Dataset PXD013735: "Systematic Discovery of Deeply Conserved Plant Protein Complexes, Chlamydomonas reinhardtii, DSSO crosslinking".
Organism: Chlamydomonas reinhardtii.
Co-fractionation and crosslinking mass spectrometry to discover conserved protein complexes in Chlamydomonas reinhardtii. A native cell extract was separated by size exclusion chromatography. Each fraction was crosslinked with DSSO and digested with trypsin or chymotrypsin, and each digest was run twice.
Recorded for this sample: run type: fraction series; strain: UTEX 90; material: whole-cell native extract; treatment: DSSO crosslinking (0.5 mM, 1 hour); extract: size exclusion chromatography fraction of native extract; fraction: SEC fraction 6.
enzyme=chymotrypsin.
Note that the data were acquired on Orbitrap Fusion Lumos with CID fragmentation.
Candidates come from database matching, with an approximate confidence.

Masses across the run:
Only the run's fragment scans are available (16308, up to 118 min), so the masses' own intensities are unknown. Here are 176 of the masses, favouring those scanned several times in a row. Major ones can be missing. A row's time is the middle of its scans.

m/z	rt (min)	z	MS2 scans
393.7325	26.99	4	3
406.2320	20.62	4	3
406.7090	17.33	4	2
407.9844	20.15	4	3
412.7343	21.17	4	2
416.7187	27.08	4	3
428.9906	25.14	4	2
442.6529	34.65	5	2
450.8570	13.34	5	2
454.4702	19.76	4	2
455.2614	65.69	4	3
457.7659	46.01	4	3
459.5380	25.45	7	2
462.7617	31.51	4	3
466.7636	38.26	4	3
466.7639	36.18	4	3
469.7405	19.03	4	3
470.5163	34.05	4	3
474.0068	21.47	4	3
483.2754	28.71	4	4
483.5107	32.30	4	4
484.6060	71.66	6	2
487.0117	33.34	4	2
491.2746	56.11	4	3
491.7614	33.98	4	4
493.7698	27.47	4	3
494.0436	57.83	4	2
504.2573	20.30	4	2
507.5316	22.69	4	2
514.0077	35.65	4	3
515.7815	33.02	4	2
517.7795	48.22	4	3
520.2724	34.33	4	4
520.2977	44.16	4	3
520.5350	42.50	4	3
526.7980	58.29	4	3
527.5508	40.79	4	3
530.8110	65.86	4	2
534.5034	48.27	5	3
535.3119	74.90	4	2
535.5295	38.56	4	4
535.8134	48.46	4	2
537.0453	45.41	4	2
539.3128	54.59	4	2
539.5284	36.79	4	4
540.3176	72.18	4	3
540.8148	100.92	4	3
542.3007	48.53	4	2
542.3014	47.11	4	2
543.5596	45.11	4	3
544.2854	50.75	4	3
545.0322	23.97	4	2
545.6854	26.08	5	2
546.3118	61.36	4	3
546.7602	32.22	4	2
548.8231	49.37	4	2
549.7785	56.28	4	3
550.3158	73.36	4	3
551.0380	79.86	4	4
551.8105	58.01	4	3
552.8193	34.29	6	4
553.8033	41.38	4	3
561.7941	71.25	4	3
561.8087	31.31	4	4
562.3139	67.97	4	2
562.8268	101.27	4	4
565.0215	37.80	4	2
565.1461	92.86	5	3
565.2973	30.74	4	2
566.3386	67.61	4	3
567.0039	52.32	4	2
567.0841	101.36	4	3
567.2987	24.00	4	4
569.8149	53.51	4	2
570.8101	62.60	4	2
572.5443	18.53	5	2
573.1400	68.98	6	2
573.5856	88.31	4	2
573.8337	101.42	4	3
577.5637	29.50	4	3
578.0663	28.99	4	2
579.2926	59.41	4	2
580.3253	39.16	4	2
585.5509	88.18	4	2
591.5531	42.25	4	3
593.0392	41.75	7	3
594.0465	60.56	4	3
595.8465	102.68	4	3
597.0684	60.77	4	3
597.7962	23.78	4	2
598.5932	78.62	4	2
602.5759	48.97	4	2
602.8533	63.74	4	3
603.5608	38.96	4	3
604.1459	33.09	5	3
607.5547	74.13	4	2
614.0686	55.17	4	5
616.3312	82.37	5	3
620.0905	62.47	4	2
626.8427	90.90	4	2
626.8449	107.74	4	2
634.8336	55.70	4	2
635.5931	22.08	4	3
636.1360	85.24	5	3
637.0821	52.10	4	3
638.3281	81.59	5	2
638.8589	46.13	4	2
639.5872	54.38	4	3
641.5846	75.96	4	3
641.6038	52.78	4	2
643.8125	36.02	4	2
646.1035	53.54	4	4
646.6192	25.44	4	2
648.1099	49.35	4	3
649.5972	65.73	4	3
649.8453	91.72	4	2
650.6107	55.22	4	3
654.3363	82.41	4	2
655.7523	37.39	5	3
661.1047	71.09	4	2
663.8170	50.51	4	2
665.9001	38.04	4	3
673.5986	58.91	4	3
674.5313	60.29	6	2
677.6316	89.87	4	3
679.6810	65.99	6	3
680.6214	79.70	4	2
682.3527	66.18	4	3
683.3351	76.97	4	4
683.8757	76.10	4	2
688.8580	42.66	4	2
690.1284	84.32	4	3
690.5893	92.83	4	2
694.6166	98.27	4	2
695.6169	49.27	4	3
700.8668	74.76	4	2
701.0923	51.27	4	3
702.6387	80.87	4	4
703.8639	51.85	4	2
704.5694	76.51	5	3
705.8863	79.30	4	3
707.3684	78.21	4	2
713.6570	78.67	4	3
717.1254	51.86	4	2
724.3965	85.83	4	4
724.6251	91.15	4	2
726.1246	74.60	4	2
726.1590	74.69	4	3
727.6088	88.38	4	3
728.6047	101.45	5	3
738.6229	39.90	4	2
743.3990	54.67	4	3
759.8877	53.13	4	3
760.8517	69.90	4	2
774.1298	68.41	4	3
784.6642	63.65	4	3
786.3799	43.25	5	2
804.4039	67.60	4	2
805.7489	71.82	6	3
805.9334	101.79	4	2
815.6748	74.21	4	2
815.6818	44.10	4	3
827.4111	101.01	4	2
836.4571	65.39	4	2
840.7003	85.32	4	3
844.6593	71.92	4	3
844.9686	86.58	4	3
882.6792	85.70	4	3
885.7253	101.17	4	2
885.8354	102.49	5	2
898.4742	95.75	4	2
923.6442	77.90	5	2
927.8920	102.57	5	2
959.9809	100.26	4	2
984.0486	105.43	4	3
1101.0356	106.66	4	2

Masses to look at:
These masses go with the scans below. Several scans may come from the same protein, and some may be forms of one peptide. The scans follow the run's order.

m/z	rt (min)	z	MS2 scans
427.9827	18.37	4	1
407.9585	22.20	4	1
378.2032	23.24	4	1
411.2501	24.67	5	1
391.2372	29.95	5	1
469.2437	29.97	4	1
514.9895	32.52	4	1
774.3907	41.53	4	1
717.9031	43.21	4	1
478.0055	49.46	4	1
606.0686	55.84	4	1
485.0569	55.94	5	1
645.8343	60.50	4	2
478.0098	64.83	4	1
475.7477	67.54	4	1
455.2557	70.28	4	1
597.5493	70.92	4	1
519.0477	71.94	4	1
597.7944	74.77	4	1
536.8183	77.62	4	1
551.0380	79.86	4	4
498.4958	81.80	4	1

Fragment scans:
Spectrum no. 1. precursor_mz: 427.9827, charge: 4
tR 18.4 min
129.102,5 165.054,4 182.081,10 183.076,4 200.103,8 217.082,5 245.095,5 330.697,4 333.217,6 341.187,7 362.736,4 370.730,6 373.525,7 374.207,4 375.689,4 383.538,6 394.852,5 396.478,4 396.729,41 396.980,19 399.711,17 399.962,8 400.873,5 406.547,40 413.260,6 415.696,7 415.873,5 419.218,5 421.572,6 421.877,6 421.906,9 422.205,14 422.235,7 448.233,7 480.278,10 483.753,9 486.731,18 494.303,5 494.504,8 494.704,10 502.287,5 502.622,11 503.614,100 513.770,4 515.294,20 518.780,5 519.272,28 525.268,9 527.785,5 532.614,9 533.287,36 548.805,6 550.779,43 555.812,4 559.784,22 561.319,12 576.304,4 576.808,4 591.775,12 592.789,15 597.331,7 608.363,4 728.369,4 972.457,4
Leading candidate: C(+57.02)KNIPHGGGKVIRC(+57.02)L (0.90)
Source protein: Golgi apparatus protein 1 (CHLRE_12g512000v5, A0A2K3D2H8)
Explained peaks:
- y5^2+, 330.697
- b6^2+, 375.689
- b11^3+, 383.538
- y3, 448.233
- y9^2+, 480.278
- b10^2+, 525.268
- y10^2+, 548.805
- y4, 561.319
- y11^2+, 597.331

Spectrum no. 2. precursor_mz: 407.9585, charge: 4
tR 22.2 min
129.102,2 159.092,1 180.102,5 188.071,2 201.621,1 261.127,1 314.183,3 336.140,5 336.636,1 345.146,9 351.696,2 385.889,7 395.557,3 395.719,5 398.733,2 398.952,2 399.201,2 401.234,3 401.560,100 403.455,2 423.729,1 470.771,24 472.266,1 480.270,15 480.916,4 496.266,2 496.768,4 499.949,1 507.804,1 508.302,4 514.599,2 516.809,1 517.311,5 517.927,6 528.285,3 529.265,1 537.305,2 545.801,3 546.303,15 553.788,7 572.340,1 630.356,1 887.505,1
Leading candidate: STRNDDPVKASRPW (0.90)
Source protein: 3-oxoacyl-[acyl-carrier-protein] synthase (CHLRE_11g467723v5, A0A2K3D7U3)
Explained peaks:
- imm. W, 159.092
- y8^3+, 314.183
- b6-H2O^2+, 336.140
- b6-NH3^2+, 336.636
- b6^2+, 345.146
- precursor-H2O^4+, 403.455
- y8^2+, 470.771
- y12^3+, 480.916
- y13^3+, 514.599
- y9^2+, 528.285

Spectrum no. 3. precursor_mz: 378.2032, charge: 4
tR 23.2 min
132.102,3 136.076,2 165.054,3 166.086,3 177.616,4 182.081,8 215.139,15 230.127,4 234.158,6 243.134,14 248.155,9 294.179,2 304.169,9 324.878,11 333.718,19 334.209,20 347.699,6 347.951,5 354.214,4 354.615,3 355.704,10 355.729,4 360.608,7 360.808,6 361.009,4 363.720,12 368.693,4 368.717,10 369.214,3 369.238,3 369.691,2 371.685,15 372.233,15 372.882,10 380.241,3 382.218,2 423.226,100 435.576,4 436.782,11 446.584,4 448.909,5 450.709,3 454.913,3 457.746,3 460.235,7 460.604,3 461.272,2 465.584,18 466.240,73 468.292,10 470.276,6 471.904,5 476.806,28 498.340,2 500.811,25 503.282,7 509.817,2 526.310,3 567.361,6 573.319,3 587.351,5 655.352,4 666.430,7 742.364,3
Leading candidate: LEARGGALPADRHF (0.99)
Source protein: Uncharacterized protein (CHLRE_10g452450v5, A0A2K3DB95)
Explained peaks:
- y1, 166.086
- a2, 215.139
- y3^2+, 230.127
- b2, 243.134
- y6^2+, 371.685
- y12^3+, 423.226
- b13^3+, 448.909
- y13^3+, 466.240
- b4, 470.276
- b7, 655.352
- y6, 742.364

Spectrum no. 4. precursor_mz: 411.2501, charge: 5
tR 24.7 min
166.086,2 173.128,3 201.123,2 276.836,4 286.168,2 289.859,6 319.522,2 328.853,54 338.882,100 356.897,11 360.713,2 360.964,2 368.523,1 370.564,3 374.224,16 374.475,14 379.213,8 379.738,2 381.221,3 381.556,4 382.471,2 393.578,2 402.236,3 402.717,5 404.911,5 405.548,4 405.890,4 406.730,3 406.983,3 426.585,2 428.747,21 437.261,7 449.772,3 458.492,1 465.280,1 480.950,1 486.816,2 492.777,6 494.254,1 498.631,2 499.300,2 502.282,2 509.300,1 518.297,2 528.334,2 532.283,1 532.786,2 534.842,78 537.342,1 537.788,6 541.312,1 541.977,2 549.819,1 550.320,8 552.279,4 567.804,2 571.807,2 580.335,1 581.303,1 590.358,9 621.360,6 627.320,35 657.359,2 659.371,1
Leading candidate: TKNAKDVVQPGQKVTVKVL (0.60)
Source protein: Polyprotein of EF-Ts, chloroplastic (PETs, A8J637), if the peptide is right
Explained peaks:
- b8^3+, 286.168
- b9^3+, 328.853
- y10^3+, 356.897
- b7^2+, 379.213
- b8^2+, 428.747
- b9^2+, 492.777
- b10-NH3^2+, 532.786
- y10^2+, 534.842
- y11-NH3^2+, 590.358

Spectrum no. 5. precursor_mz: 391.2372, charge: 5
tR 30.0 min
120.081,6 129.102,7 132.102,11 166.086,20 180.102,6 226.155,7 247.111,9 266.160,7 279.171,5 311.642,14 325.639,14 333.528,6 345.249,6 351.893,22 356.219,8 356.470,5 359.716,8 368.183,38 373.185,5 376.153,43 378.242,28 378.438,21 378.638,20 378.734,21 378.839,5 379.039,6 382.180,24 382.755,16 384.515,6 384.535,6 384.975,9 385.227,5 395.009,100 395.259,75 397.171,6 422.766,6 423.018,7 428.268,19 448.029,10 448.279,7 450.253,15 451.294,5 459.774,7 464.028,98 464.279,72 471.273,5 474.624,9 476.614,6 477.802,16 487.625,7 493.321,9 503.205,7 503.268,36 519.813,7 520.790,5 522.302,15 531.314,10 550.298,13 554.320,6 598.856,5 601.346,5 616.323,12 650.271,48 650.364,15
Leading candidate: VM(+15.99)EPKVAKVVVPKDAVKV (0.99)
Source protein: 30S ribosomal protein S16, chloroplastic (CHLRE_12g494450v5, A8JDN8)
Explained peaks:
- b2, 247.111
- y5^2+, 266.160
- b9^3+, 333.528
- y3, 345.249
- y10^3+, 351.893
- b3, 376.153
- precursor-CH4SO^5+, 378.438
- precursor-CH4SO^5+ isotope, 378.638
- y7^2+, 378.734
- precursor-CH4SO^5+ 2nd isotope, 378.839
- precursor-CH4SO^5+ 3rd isotope, 379.039
- y8^2+, 428.268
- b8^2+, 450.253
- y13^3+, 451.294
- b13^3+, 474.624
- y9^2+, 477.802
- y5, 531.314
- b11^2+, 598.856

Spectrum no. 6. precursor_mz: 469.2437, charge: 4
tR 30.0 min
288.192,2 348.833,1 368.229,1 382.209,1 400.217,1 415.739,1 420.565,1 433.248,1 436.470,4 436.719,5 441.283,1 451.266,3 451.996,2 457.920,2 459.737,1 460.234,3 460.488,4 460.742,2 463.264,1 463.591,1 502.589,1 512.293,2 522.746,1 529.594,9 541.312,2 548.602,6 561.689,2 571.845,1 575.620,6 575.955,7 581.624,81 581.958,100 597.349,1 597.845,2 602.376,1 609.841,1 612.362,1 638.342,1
Leading candidate: RM(+15.99)ARDVDPSGDRTIGVL (0.85)
Source protein: Dynamin-related GTPase (CHLRE_05g245950v5, A0A2K3DS62)
Explained peaks:
- y3, 288.192
- b9^3+, 348.833
- y8^2+, 415.739
- b9^2+, 522.746
- b14^3+, 529.594
- b15^3+, 548.602
- b16^3+, 581.624
- b16^3+ isotope, 581.958

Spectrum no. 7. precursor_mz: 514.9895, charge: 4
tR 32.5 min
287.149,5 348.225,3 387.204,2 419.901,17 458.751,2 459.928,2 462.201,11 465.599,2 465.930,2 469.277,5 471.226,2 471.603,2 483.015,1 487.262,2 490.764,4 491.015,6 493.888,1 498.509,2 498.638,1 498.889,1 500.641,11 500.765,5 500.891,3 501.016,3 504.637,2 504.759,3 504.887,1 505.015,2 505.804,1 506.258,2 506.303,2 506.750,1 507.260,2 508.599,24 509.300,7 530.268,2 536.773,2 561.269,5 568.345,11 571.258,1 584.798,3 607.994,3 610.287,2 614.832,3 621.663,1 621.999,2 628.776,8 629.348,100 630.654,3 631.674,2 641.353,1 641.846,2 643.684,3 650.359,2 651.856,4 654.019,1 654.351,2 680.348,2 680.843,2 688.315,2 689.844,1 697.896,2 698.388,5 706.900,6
Leading candidate: TDKIDDIDDEAC(+57.02)KKEVY (0.90)
Source protein: Golgi apparatus protein 1 (CHLRE_12g512000v5, A0A2K3D2H8)
Explained peaks:
- b5^2+, 287.149
- y9^2+, 571.258
- y10^2+, 628.776
- b6, 688.315

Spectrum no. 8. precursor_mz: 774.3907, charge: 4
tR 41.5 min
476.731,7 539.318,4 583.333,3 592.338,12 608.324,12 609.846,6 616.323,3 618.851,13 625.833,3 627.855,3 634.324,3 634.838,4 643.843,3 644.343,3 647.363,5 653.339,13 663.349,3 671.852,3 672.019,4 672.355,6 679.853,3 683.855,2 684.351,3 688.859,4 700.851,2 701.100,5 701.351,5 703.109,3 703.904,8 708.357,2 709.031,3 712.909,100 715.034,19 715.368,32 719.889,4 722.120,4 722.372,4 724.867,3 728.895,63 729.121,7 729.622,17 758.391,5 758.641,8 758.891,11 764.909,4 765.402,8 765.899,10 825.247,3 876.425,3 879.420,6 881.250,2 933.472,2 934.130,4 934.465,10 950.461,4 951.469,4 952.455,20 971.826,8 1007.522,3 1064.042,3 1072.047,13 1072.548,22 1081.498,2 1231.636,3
Leading candidate: TEEERKAQKEISLKDDLEPAM(+15.99)RGEIY (0.90)
Source protein: Uncharacterized protein (CHLRE_10g452450v5, A0A2K3DB95)
Explained peaks:
- y8^2+, 476.731
- b16^3+, 634.324
- b11^2+, 671.852
- b17^3+, 672.019
- b17^3+ isotope, 672.355
- y18^3+, 708.357
- b18^3+, 715.034
- b12^2+, 715.368
- precursor-CH4SO^4+, 758.391
- precursor-CH4SO^4+ isotope, 758.641
- precursor-CH4SO^4+ 2nd isotope, 758.891
- y16^2+, 933.472
- b24^3+, 934.130
- b24^3+ isotope, 934.465
- y8, 952.455
- b25^3+, 971.826
- b17^2+, 1007.522
- b18^2+, 1072.047
- b18^2+ isotope, 1072.548
- y9, 1081.498

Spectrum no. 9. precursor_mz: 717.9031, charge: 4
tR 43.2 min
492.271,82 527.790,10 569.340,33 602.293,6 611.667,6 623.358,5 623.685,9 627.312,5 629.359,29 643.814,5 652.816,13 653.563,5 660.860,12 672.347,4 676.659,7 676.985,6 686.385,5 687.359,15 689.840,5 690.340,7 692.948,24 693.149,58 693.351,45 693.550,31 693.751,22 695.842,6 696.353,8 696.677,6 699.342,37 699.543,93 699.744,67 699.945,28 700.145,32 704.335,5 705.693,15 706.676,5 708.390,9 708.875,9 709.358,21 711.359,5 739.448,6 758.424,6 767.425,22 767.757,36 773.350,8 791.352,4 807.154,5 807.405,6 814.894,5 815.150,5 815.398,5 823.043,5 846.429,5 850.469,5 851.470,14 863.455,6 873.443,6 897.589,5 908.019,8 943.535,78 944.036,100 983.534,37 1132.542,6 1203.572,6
Leading candidate: ALGATRSGLIKGKNGYQVAPM(+15.99)GLPSRPL (0.60)
Source protein: Polyprotein of EF-Ts, chloroplastic (PETs, A8J637), if the peptide is right
Explained peaks:
- y9^2+, 492.271
- y10^2+, 527.790
- y5, 569.340
- b19^3+, 629.359
- y27^4+, 700.145
- y7, 739.448
- b23^3+, 767.425
- b23^3+ isotope, 767.757
- y16-H2O^2+, 863.455
- b18^2+, 908.019
- b19^2+, 943.535
- b19^2+ isotope, 944.036
- y9, 983.534

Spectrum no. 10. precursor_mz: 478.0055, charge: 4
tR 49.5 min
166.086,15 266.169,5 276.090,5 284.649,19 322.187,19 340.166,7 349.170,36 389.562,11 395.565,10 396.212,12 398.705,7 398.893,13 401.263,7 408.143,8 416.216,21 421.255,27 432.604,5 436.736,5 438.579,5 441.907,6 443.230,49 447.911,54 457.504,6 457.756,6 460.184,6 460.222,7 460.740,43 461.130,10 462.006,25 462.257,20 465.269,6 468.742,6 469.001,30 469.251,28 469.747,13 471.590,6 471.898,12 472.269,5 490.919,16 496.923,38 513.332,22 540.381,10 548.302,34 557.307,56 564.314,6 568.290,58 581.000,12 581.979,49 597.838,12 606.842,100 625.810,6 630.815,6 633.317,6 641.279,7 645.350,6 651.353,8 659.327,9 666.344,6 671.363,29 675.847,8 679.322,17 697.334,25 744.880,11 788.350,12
Leading candidate: AKM(+15.99)VIDRVPSVEM(+15.99)VRF (0.99)
Source protein: Glutamate-1-semialdehyde 2,1-aminomutase, chloroplastic (GSA, Q39566)
Explained peaks:
- y1, 166.086
- y4^2+, 284.649
- y2, 322.187
- y5-H2O^2+, 340.166
- y5^2+, 349.170
- y6^2+, 398.705
- y3, 421.255
- b12^3+, 447.911
- precursor-CH4SO^4+, 462.006
- precursor-CH4SO^4+ isotope, 462.257
- b8^2+, 465.269
- b13^3+, 496.923
- b10-H2O^2+, 548.302
- b10^2+, 557.307
- y4, 568.290
- b15^3+, 581.979
- b11-H2O^2+, 597.838
- b11^2+, 606.842
- b12^2+, 671.363
- y11^2+, 675.847
- y5-H2O, 679.322
- y5, 697.334
- b13^2+, 744.880

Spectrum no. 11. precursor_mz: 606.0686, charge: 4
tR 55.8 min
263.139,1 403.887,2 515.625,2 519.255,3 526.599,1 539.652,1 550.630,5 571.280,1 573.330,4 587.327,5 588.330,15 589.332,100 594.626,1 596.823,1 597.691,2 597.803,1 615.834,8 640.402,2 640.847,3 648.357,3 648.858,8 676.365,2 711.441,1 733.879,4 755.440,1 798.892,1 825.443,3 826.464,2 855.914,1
Leading candidate: KDILGLADEDAAPVHIEVGRRM(+15.99) (0.90)
Source protein: Uncharacterized protein (CHLRE_10g452450v5, A0A2K3DB95)
Explained peaks:
- y10^3+, 403.887
- y16^3+, 594.626
- b12-H2O^2+, 597.803
- b6, 640.402
- y11^2+, 640.847
- y12^2+, 676.365
- b7, 711.441
- y13^2+, 733.879
- b8, 826.464
- y15^2+, 855.914

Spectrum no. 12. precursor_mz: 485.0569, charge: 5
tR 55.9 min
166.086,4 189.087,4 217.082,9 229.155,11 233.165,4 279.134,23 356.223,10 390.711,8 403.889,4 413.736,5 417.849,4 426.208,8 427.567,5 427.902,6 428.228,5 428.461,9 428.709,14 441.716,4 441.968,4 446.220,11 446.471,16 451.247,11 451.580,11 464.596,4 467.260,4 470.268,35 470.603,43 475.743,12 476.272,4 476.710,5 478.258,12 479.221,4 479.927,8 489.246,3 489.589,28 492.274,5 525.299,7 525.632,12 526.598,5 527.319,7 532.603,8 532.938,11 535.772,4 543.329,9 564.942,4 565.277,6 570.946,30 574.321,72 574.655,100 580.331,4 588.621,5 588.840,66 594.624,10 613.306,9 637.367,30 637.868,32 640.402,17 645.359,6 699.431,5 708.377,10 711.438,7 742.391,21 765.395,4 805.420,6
Same neutral mass as scan 11, in a different charge state and at about the same time. The peaks in common include scan 11's b6, b7, y10^3+ and y16^3+.
Leading candidate: KDILGLADEDAAPVHIEVGRRM(+15.99) (0.55) / KDILGLADEDAAP(+15.99)VHIEVGRRM (0.05)
Source protein: Uncharacterized protein (CHLRE_10g452450v5, A0A2K3DB95), if the peptide is right
Explained peaks under the best match:
- b7^2+, 356.223
- y10^3+, 403.889
- b8^2+, 413.736
- y11^3+, 427.567
- y11^3+ isotope, 427.902
- y12^3+, 451.247
- y12^3+ isotope, 451.580
- y3, 478.258
- y13^3+, 489.589
- b5, 527.319
- y14^3+, 532.603
- y14^3+ isotope, 532.938
- b10^2+, 535.772
- y15^3+, 570.946
- y16^3+, 594.624
- b6, 640.402
- b7, 711.438

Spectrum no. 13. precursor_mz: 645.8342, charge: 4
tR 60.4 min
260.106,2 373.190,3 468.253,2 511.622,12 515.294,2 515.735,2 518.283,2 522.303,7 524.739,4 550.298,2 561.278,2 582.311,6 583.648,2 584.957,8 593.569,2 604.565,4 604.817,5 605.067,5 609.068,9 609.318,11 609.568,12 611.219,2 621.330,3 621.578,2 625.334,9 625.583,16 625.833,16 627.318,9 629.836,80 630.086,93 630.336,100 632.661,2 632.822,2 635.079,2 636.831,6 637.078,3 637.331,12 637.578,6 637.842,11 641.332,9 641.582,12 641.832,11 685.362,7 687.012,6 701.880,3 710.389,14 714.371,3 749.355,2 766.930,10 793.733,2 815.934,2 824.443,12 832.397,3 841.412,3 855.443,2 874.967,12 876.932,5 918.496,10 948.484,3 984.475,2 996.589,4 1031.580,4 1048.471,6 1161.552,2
Leading candidate: ALRESQM(+15.99)TDIQKQIREDVTRF (0.90)
Source protein: Thylakoid membrane protein (CHLRE_16g665250v5, A8JF87)
Explained peaks:
- y12^3+, 511.622
- b9-H2O^2+, 515.735
- y8^2+, 518.283
- y4, 522.303
- b9^2+, 524.739
- y9^2+, 582.311
- y14^3+, 583.648
- precursor-CH4SO^4+, 629.836
- precursor-CH4SO^4+ isotope, 630.086
- precursor-CH4SO^4+ 2nd isotope, 630.336
- y15^3+, 632.661
- y5, 637.331
- y10-NH3^2+, 637.842
- precursor-H2O^4+, 641.332
- precursor-NH3^4+, 641.582
- precursor-NH3^4+ isotope, 641.832
- b6, 685.362
- b17^3+, 687.012
- y11-NH3^2+, 701.880
- y11^2+, 710.389
- y12^2+, 766.930
- y13-NH3^2+, 815.934
- y13^2+, 824.443
- b7, 832.397
- y14^2+, 874.967
- y15^2+, 948.484
- b9-CH4SO, 984.475
- b9, 1048.471
- b10, 1161.552

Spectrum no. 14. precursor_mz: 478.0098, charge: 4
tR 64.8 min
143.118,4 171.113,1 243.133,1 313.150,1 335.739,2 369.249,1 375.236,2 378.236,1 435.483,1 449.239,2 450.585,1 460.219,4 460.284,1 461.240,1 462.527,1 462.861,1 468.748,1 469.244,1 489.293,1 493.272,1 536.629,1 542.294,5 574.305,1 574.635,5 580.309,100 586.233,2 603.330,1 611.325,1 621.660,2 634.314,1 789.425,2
Leading candidate: GINFQKDELDGLKRIY (0.90)
Source protein: Uncharacterized protein (CHLRE_10g452450v5, A0A2K3DB95)
Explained peaks:
- a2, 143.118
- b2, 171.113
- int EL, 243.133
- y6^2+, 375.236
- y14^4+, 435.483
- y11^3+, 450.585
- y8^2+, 489.293
- y12^3+, 493.272
- y13^3+, 542.294
- y14^3+, 580.309
- y10^2+, 611.325

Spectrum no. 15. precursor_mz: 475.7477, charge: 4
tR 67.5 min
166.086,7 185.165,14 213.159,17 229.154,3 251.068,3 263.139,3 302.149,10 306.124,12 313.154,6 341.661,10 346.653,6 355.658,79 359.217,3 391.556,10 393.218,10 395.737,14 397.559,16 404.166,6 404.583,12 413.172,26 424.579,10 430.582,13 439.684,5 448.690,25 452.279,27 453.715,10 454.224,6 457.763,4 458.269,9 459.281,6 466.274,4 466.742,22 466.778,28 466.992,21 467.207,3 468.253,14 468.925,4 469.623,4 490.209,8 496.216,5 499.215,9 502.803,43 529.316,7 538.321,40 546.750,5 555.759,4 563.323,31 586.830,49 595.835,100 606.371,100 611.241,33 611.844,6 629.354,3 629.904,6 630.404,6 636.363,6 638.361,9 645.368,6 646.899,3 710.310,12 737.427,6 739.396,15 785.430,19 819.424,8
Leading candidate: AHSEADVDATIAAARRVF (0.90)
Source protein: Glutamate-1-semialdehyde 2,1-aminomutase, chloroplastic (GSA, Q39566)
Explained peaks:
- y1, 166.086
- b6^2+, 306.124
- b7-H2O^2+, 346.653
- b7^2+, 355.658
- y10^3+, 359.217
- y7^2+, 395.737
- y11^3+, 397.559
- b8-H2O^2+, 404.166
- b8^2+, 413.172
- y12^3+, 430.582
- b9-H2O^2+, 439.684
- b9^2+, 448.690
- y8^2+, 452.279
- y13^3+, 468.925
- b10-H2O^2+, 490.209
- b5, 496.216
- b10^2+, 499.215
- y9^2+, 502.803
- y10-H2O^2+, 529.316
- y10^2+, 538.321
- b11-H2O^2+, 546.750
- b11^2+, 555.759
- y11-H2O^2+, 586.830
- y11^2+, 595.835
- b6, 611.241
- y12-H2O^2+, 636.363
- y12^2+, 645.368
- b7, 710.310

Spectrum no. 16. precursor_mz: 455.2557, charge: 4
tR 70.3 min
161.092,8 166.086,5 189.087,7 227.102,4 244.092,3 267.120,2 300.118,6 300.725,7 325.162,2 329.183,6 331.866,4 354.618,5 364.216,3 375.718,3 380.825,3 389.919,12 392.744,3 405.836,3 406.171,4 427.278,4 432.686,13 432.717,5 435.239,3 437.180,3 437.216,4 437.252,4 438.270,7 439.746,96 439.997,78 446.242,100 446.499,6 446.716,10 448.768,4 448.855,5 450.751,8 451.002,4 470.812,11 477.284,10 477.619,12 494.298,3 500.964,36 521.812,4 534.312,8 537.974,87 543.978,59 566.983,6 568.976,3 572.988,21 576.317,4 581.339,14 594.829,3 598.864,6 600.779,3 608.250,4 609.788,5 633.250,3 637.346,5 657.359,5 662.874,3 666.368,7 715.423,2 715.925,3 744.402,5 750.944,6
Leading candidate: TSEAFDNIPKDVLKKL (0.90)
Source protein: Polyprotein of EF-Ts, chloroplastic (PETs, A8J637)
Explained peaks:
- a2, 161.092
- b2, 189.087
- b3-H2O, 300.118
- y5^2+, 300.725
- y10^3+, 389.919
- precursor-H2O^4+, 450.751
- precursor-NH3^4+, 451.002
- y8^2+, 470.812
- y12^3+, 477.284
- y12^3+ isotope, 477.619
- y13^3+, 500.964
- y14^3+, 543.978
- y15^3+, 572.988
- b11-H2O^2+, 600.779
- b11^2+, 609.788
- b6-H2O, 633.250
- y12^2+, 715.423
- y12^2+ isotope, 715.925
- y13^2+, 750.944

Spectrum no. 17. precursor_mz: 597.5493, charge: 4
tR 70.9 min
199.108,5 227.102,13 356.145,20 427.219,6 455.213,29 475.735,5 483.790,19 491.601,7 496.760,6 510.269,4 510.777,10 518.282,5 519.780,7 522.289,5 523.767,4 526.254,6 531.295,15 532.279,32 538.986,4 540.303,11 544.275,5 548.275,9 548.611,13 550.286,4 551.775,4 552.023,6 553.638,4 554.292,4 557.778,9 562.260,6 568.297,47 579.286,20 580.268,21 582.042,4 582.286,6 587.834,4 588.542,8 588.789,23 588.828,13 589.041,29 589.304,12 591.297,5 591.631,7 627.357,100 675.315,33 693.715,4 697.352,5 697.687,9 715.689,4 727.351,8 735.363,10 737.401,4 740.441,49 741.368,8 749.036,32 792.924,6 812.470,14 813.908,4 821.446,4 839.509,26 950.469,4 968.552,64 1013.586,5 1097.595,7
Leading candidate: AATGKGPLDNLADHLADPNHVNF (0.90)
Source protein: Chlorophyll a-b binding protein, chloroplastic (LhcI-7, Q75VY4)
Explained peaks:
- b11-H2O^2+, 510.777
- b11^2+, 519.780
- y14^3+, 526.254
- y10^2+, 582.286
- y12^2+, 675.315
- y6, 727.351
- b22^3+, 741.368
- y21^3+, 749.036

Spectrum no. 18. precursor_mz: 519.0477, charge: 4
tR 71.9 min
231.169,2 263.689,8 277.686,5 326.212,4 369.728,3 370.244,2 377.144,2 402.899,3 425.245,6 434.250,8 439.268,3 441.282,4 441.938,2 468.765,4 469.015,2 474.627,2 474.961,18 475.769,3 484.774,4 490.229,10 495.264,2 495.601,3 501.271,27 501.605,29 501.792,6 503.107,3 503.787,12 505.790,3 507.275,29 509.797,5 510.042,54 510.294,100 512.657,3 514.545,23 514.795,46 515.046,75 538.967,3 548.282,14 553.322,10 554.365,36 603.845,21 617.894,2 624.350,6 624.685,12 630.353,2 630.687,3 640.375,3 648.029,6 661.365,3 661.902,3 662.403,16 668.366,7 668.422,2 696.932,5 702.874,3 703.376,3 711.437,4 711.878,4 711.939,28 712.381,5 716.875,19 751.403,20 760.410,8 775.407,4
Leading candidate: LAKGALPSETVENLLRKAY (0.99)
Source protein: 30S ribosomal protein S16, chloroplastic (CHLRE_12g494450v5, A8JDN8)
Explained peaks:
- b6^2+, 277.686
- b7^2+, 326.212
- b8^2+, 369.728
- b4, 370.244
- y10^3+, 402.899
- b9-H2O^2+, 425.245
- b9^2+, 434.250
- y7^2+, 439.268
- b5, 441.282
- b10-H2O^2+, 475.769
- b10^2+, 484.774
- y8^2+, 503.787
- y13^3+, 507.275
- precursor-H2O^4+, 514.545
- precursor-NH3^4+, 514.795
- precursor-NH3^4+ isotope, 515.046
- y9^2+, 553.322
- b6, 554.365
- y10^2+, 603.845
- y17^3+, 630.353
- y17^3+ isotope, 630.687
- y11^2+, 668.366
- y12-H2O^2+, 702.874
- y12-H2O^2+ isotope, 703.376
- y12^2+, 711.878
- y12^2+ isotope, 712.381
- y13-H2O^2+, 751.403
- y13^2+, 760.410

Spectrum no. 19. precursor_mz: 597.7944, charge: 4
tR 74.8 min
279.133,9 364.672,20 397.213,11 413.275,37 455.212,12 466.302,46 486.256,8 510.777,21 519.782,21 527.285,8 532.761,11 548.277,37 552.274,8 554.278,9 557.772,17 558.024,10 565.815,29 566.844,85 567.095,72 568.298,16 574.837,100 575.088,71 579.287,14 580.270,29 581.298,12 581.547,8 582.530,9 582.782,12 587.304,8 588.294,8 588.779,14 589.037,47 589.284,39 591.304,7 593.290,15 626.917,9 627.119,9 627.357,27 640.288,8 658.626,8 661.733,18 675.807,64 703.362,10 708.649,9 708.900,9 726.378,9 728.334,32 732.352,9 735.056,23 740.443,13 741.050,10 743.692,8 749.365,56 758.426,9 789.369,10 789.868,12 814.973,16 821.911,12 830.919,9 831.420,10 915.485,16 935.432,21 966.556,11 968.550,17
Leading candidate: AATGKGPLDNLADHLADPNHVN(+0.98)F (0.45) / AATGKGPLDNLADHLADPN(+0.98)HVNF (0.40)
Source protein: Chlorophyll a-b binding protein, chloroplastic (LhcI-7, Q75VY4)
Explained peaks under the best match:
- y6^2+, 364.672
- b9-H2O^2+, 397.213
- b11-H2O^2+, 510.777
- b11^2+, 519.782
- b17^3+, 554.278
- y10^2+, 582.782
- precursor-H2O^4+, 593.290
- y11^2+, 640.288
- y12^2+, 675.807
- b21^3+, 703.362
- y6, 728.334
- y13^2+, 732.352
- y21^3+, 749.365
- y14^2+, 789.369
- y14^2+ isotope, 789.868
- b17-H2O^2+, 821.911
- b17^2+, 830.919
- b17^2+ isotope, 831.420

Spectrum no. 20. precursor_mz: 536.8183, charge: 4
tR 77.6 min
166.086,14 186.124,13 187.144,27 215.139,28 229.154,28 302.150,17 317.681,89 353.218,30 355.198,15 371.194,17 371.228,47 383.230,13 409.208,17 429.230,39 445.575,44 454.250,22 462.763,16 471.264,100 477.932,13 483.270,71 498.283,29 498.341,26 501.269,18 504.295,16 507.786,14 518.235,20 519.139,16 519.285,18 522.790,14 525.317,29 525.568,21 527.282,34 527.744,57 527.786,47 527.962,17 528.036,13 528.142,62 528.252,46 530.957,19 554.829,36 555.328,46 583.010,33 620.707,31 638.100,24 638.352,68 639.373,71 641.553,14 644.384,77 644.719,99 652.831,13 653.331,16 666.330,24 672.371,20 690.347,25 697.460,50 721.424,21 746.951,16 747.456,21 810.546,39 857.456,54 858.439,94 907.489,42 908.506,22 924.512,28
Leading candidate: no reliable match

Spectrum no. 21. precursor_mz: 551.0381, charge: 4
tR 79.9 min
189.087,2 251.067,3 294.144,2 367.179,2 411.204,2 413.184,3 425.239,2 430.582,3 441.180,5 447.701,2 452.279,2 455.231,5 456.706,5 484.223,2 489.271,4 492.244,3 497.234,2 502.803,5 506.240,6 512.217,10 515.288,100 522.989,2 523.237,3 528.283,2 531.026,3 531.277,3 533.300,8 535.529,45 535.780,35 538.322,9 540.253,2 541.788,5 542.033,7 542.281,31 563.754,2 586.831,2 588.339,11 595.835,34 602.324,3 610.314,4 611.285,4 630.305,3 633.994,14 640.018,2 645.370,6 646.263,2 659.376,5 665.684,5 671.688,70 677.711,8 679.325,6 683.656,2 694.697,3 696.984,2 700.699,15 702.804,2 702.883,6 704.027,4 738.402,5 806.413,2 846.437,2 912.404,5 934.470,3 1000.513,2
Relative to scan 15, this peptide measures about 301.16 Da heavier. Shared peaks include scan 15's y8^2+, y9^2+, y10^2+, y11^2+, y12^2+ and y12^3+. Moved by the same mass, divided by the ion's charge: that scan's b6 to 912.404 (b9 here), b6^2+ to 456.706 (b9^2+ here), b7^2+ to 506.240 (b10^2+ here), b8^2+ to 563.754 (b11^2+ here).
Leading candidate: TSLAHSEADVDATIAAARRVF (0.99)
Source protein: Glutamate-1-semialdehyde 2,1-aminomutase, chloroplastic (GSA, Q39566)
Explained peaks:
- b2, 189.087
- y12^3+, 430.582
- b9-H2O^2+, 447.701
- y8^2+, 452.279
- b9^2+, 456.706
- b10-H2O^2+, 497.234
- y9^2+, 502.803
- b10^2+, 506.240
- y10^2+, 538.322
- b11^2+, 563.754
- y11-H2O^2+, 586.831
- y11^2+, 595.835
- y17^3+, 610.314
- y18^3+, 633.994
- y12^2+, 645.370
- y19^3+, 671.688
- y20^3+, 700.699
- y13^2+, 702.883
- y14^2+, 738.402
- y16^2+, 846.437
- b9, 912.404

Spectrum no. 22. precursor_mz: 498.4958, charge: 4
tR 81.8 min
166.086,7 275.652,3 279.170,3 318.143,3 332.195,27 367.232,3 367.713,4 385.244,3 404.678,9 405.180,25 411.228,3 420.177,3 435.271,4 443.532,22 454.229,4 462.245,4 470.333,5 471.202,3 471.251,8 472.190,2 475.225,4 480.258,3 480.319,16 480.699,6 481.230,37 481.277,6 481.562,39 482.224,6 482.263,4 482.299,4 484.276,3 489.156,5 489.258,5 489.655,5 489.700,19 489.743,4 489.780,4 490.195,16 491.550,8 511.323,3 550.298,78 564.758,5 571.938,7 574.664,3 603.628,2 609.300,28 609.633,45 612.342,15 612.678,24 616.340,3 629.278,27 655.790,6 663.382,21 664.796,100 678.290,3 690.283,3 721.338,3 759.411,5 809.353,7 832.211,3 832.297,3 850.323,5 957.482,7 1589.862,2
Leading candidate: RYGDEQHLEEALDRIF (0.90)
Source protein: Thylakoid membrane protein (CHLRE_16g665250v5, A8JF87)
Explained peaks:
- y1, 166.086
- y4^2+, 275.652
- y2, 279.170
- y5^2+, 332.195
- y6^2+, 367.713
- y3, 435.271
- b11^3+, 443.532
- b12^3+, 481.230
- b12^3+ isotope, 481.562
- y4, 550.298
- b9^2+, 564.758
- b15^3+, 609.300
- b15^3+ isotope, 609.633
- b10^2+, 629.278
- b11-H2O^2+, 655.790
- y5, 663.382
- b11^2+, 664.796
- b12^2+, 721.338

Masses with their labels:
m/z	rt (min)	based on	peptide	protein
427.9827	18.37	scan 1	C(+57.02)KNIPHGGGKVIRC(+57.02)L	Golgi apparatus protein 1 (A0A2K3D2H8)
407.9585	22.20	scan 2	STRNDDPVKASRPW	3-oxoacyl-[acyl-carrier-protein] synthase (A0A2K3D7U3)
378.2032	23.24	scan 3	LEARGGALPADRHF	Uncharacterized protein (A0A2K3DB95)
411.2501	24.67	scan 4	TKNAKDVVQPGQKVTVKVL (uncertain)	PETs, if the peptide is right
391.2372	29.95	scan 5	VM(+15.99)EPKVAKVVVPKDAVKV	30S ribosomal protein S16, chloroplastic (A8JDN8)
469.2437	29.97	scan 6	RM(+15.99)ARDVDPSGDRTIGVL	Dynamin-related GTPase (A0A2K3DS62)
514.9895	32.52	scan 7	TDKIDDIDDEAC(+57.02)KKEVY	Golgi apparatus protein 1 (A0A2K3D2H8)
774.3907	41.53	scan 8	TEEERKAQKEISLKDDLEPAM(+15.99)RGEIY	Uncharacterized protein (A0A2K3DB95)
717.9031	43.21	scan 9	ALGATRSGLIKGKNGYQVAPM(+15.99)GLPSRPL (uncertain)	PETs, if the peptide is right
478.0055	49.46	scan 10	AKM(+15.99)VIDRVPSVEM(+15.99)VRF	GSA
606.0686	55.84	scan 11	KDILGLADEDAAPVHIEVGRRM(+15.99)	Uncharacterized protein (A0A2K3DB95)
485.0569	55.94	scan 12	KDILGLADEDAAPVHIEVGRRM(+15.99) (uncertain)	Uncharacterized protein (A0A2K3DB95), if the peptide is right
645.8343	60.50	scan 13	ALRESQM(+15.99)TDIQKQIREDVTRF	Thylakoid membrane protein (A8JF87)
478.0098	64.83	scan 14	GINFQKDELDGLKRIY	Uncharacterized protein (A0A2K3DB95)
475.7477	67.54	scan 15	AHSEADVDATIAAARRVF	GSA
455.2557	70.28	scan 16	TSEAFDNIPKDVLKKL	PETs
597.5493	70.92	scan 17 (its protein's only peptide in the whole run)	AATGKGPLDNLADHLADPNHVNF	LhcI-7 (rests on one peptide)
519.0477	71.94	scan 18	LAKGALPSETVENLLRKAY	30S ribosomal protein S16, chloroplastic (A8JDN8)
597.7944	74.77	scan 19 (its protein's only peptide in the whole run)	AATGKGPLDNLADHLADPNHVN(+0.98)F (site uncertain)	LhcI-7 (rests on one peptide)
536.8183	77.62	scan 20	unassigned	-
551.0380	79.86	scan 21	TSLAHSEADVDATIAAARRVF	GSA
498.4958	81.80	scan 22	RYGDEQHLEEALDRIF	Thylakoid membrane protein (A8JF87)

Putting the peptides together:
- Scans 1 and 7: 2 peptides of Golgi apparatus protein 1 (CHLRE_12g512000v5, A0A2K3D2H8). These scans cover residues 636-650 and 717-733 of its 1094 residues.
- Scans 3, 8, 11 and 14: 4 peptides of Uncharacterized protein (CHLRE_10g452450v5, A0A2K3DB95). These scans cover residues 171-186, 213-234, 303-316 and 717-742 of its 1046 residues. Scan 12 may belong here too.
- Scans 5 and 18: 2 peptides of 30S ribosomal protein S16, chloroplastic (CHLRE_12g494450v5, A8JDN8). These scans cover residues 92-128 of its 128 residues.
- Scans 10, 15 and 21: 3 peptides of Glutamate-1-semialdehyde 2,1-aminomutase, chloroplastic (GSA, Q39566). These scans cover residues 134-149 and 440-460 of its 463 residues.
- Scans 13 and 22: 2 peptides of Thylakoid membrane protein (CHLRE_16g665250v5, A8JF87). These scans cover residues 136-172 of its 276 residues.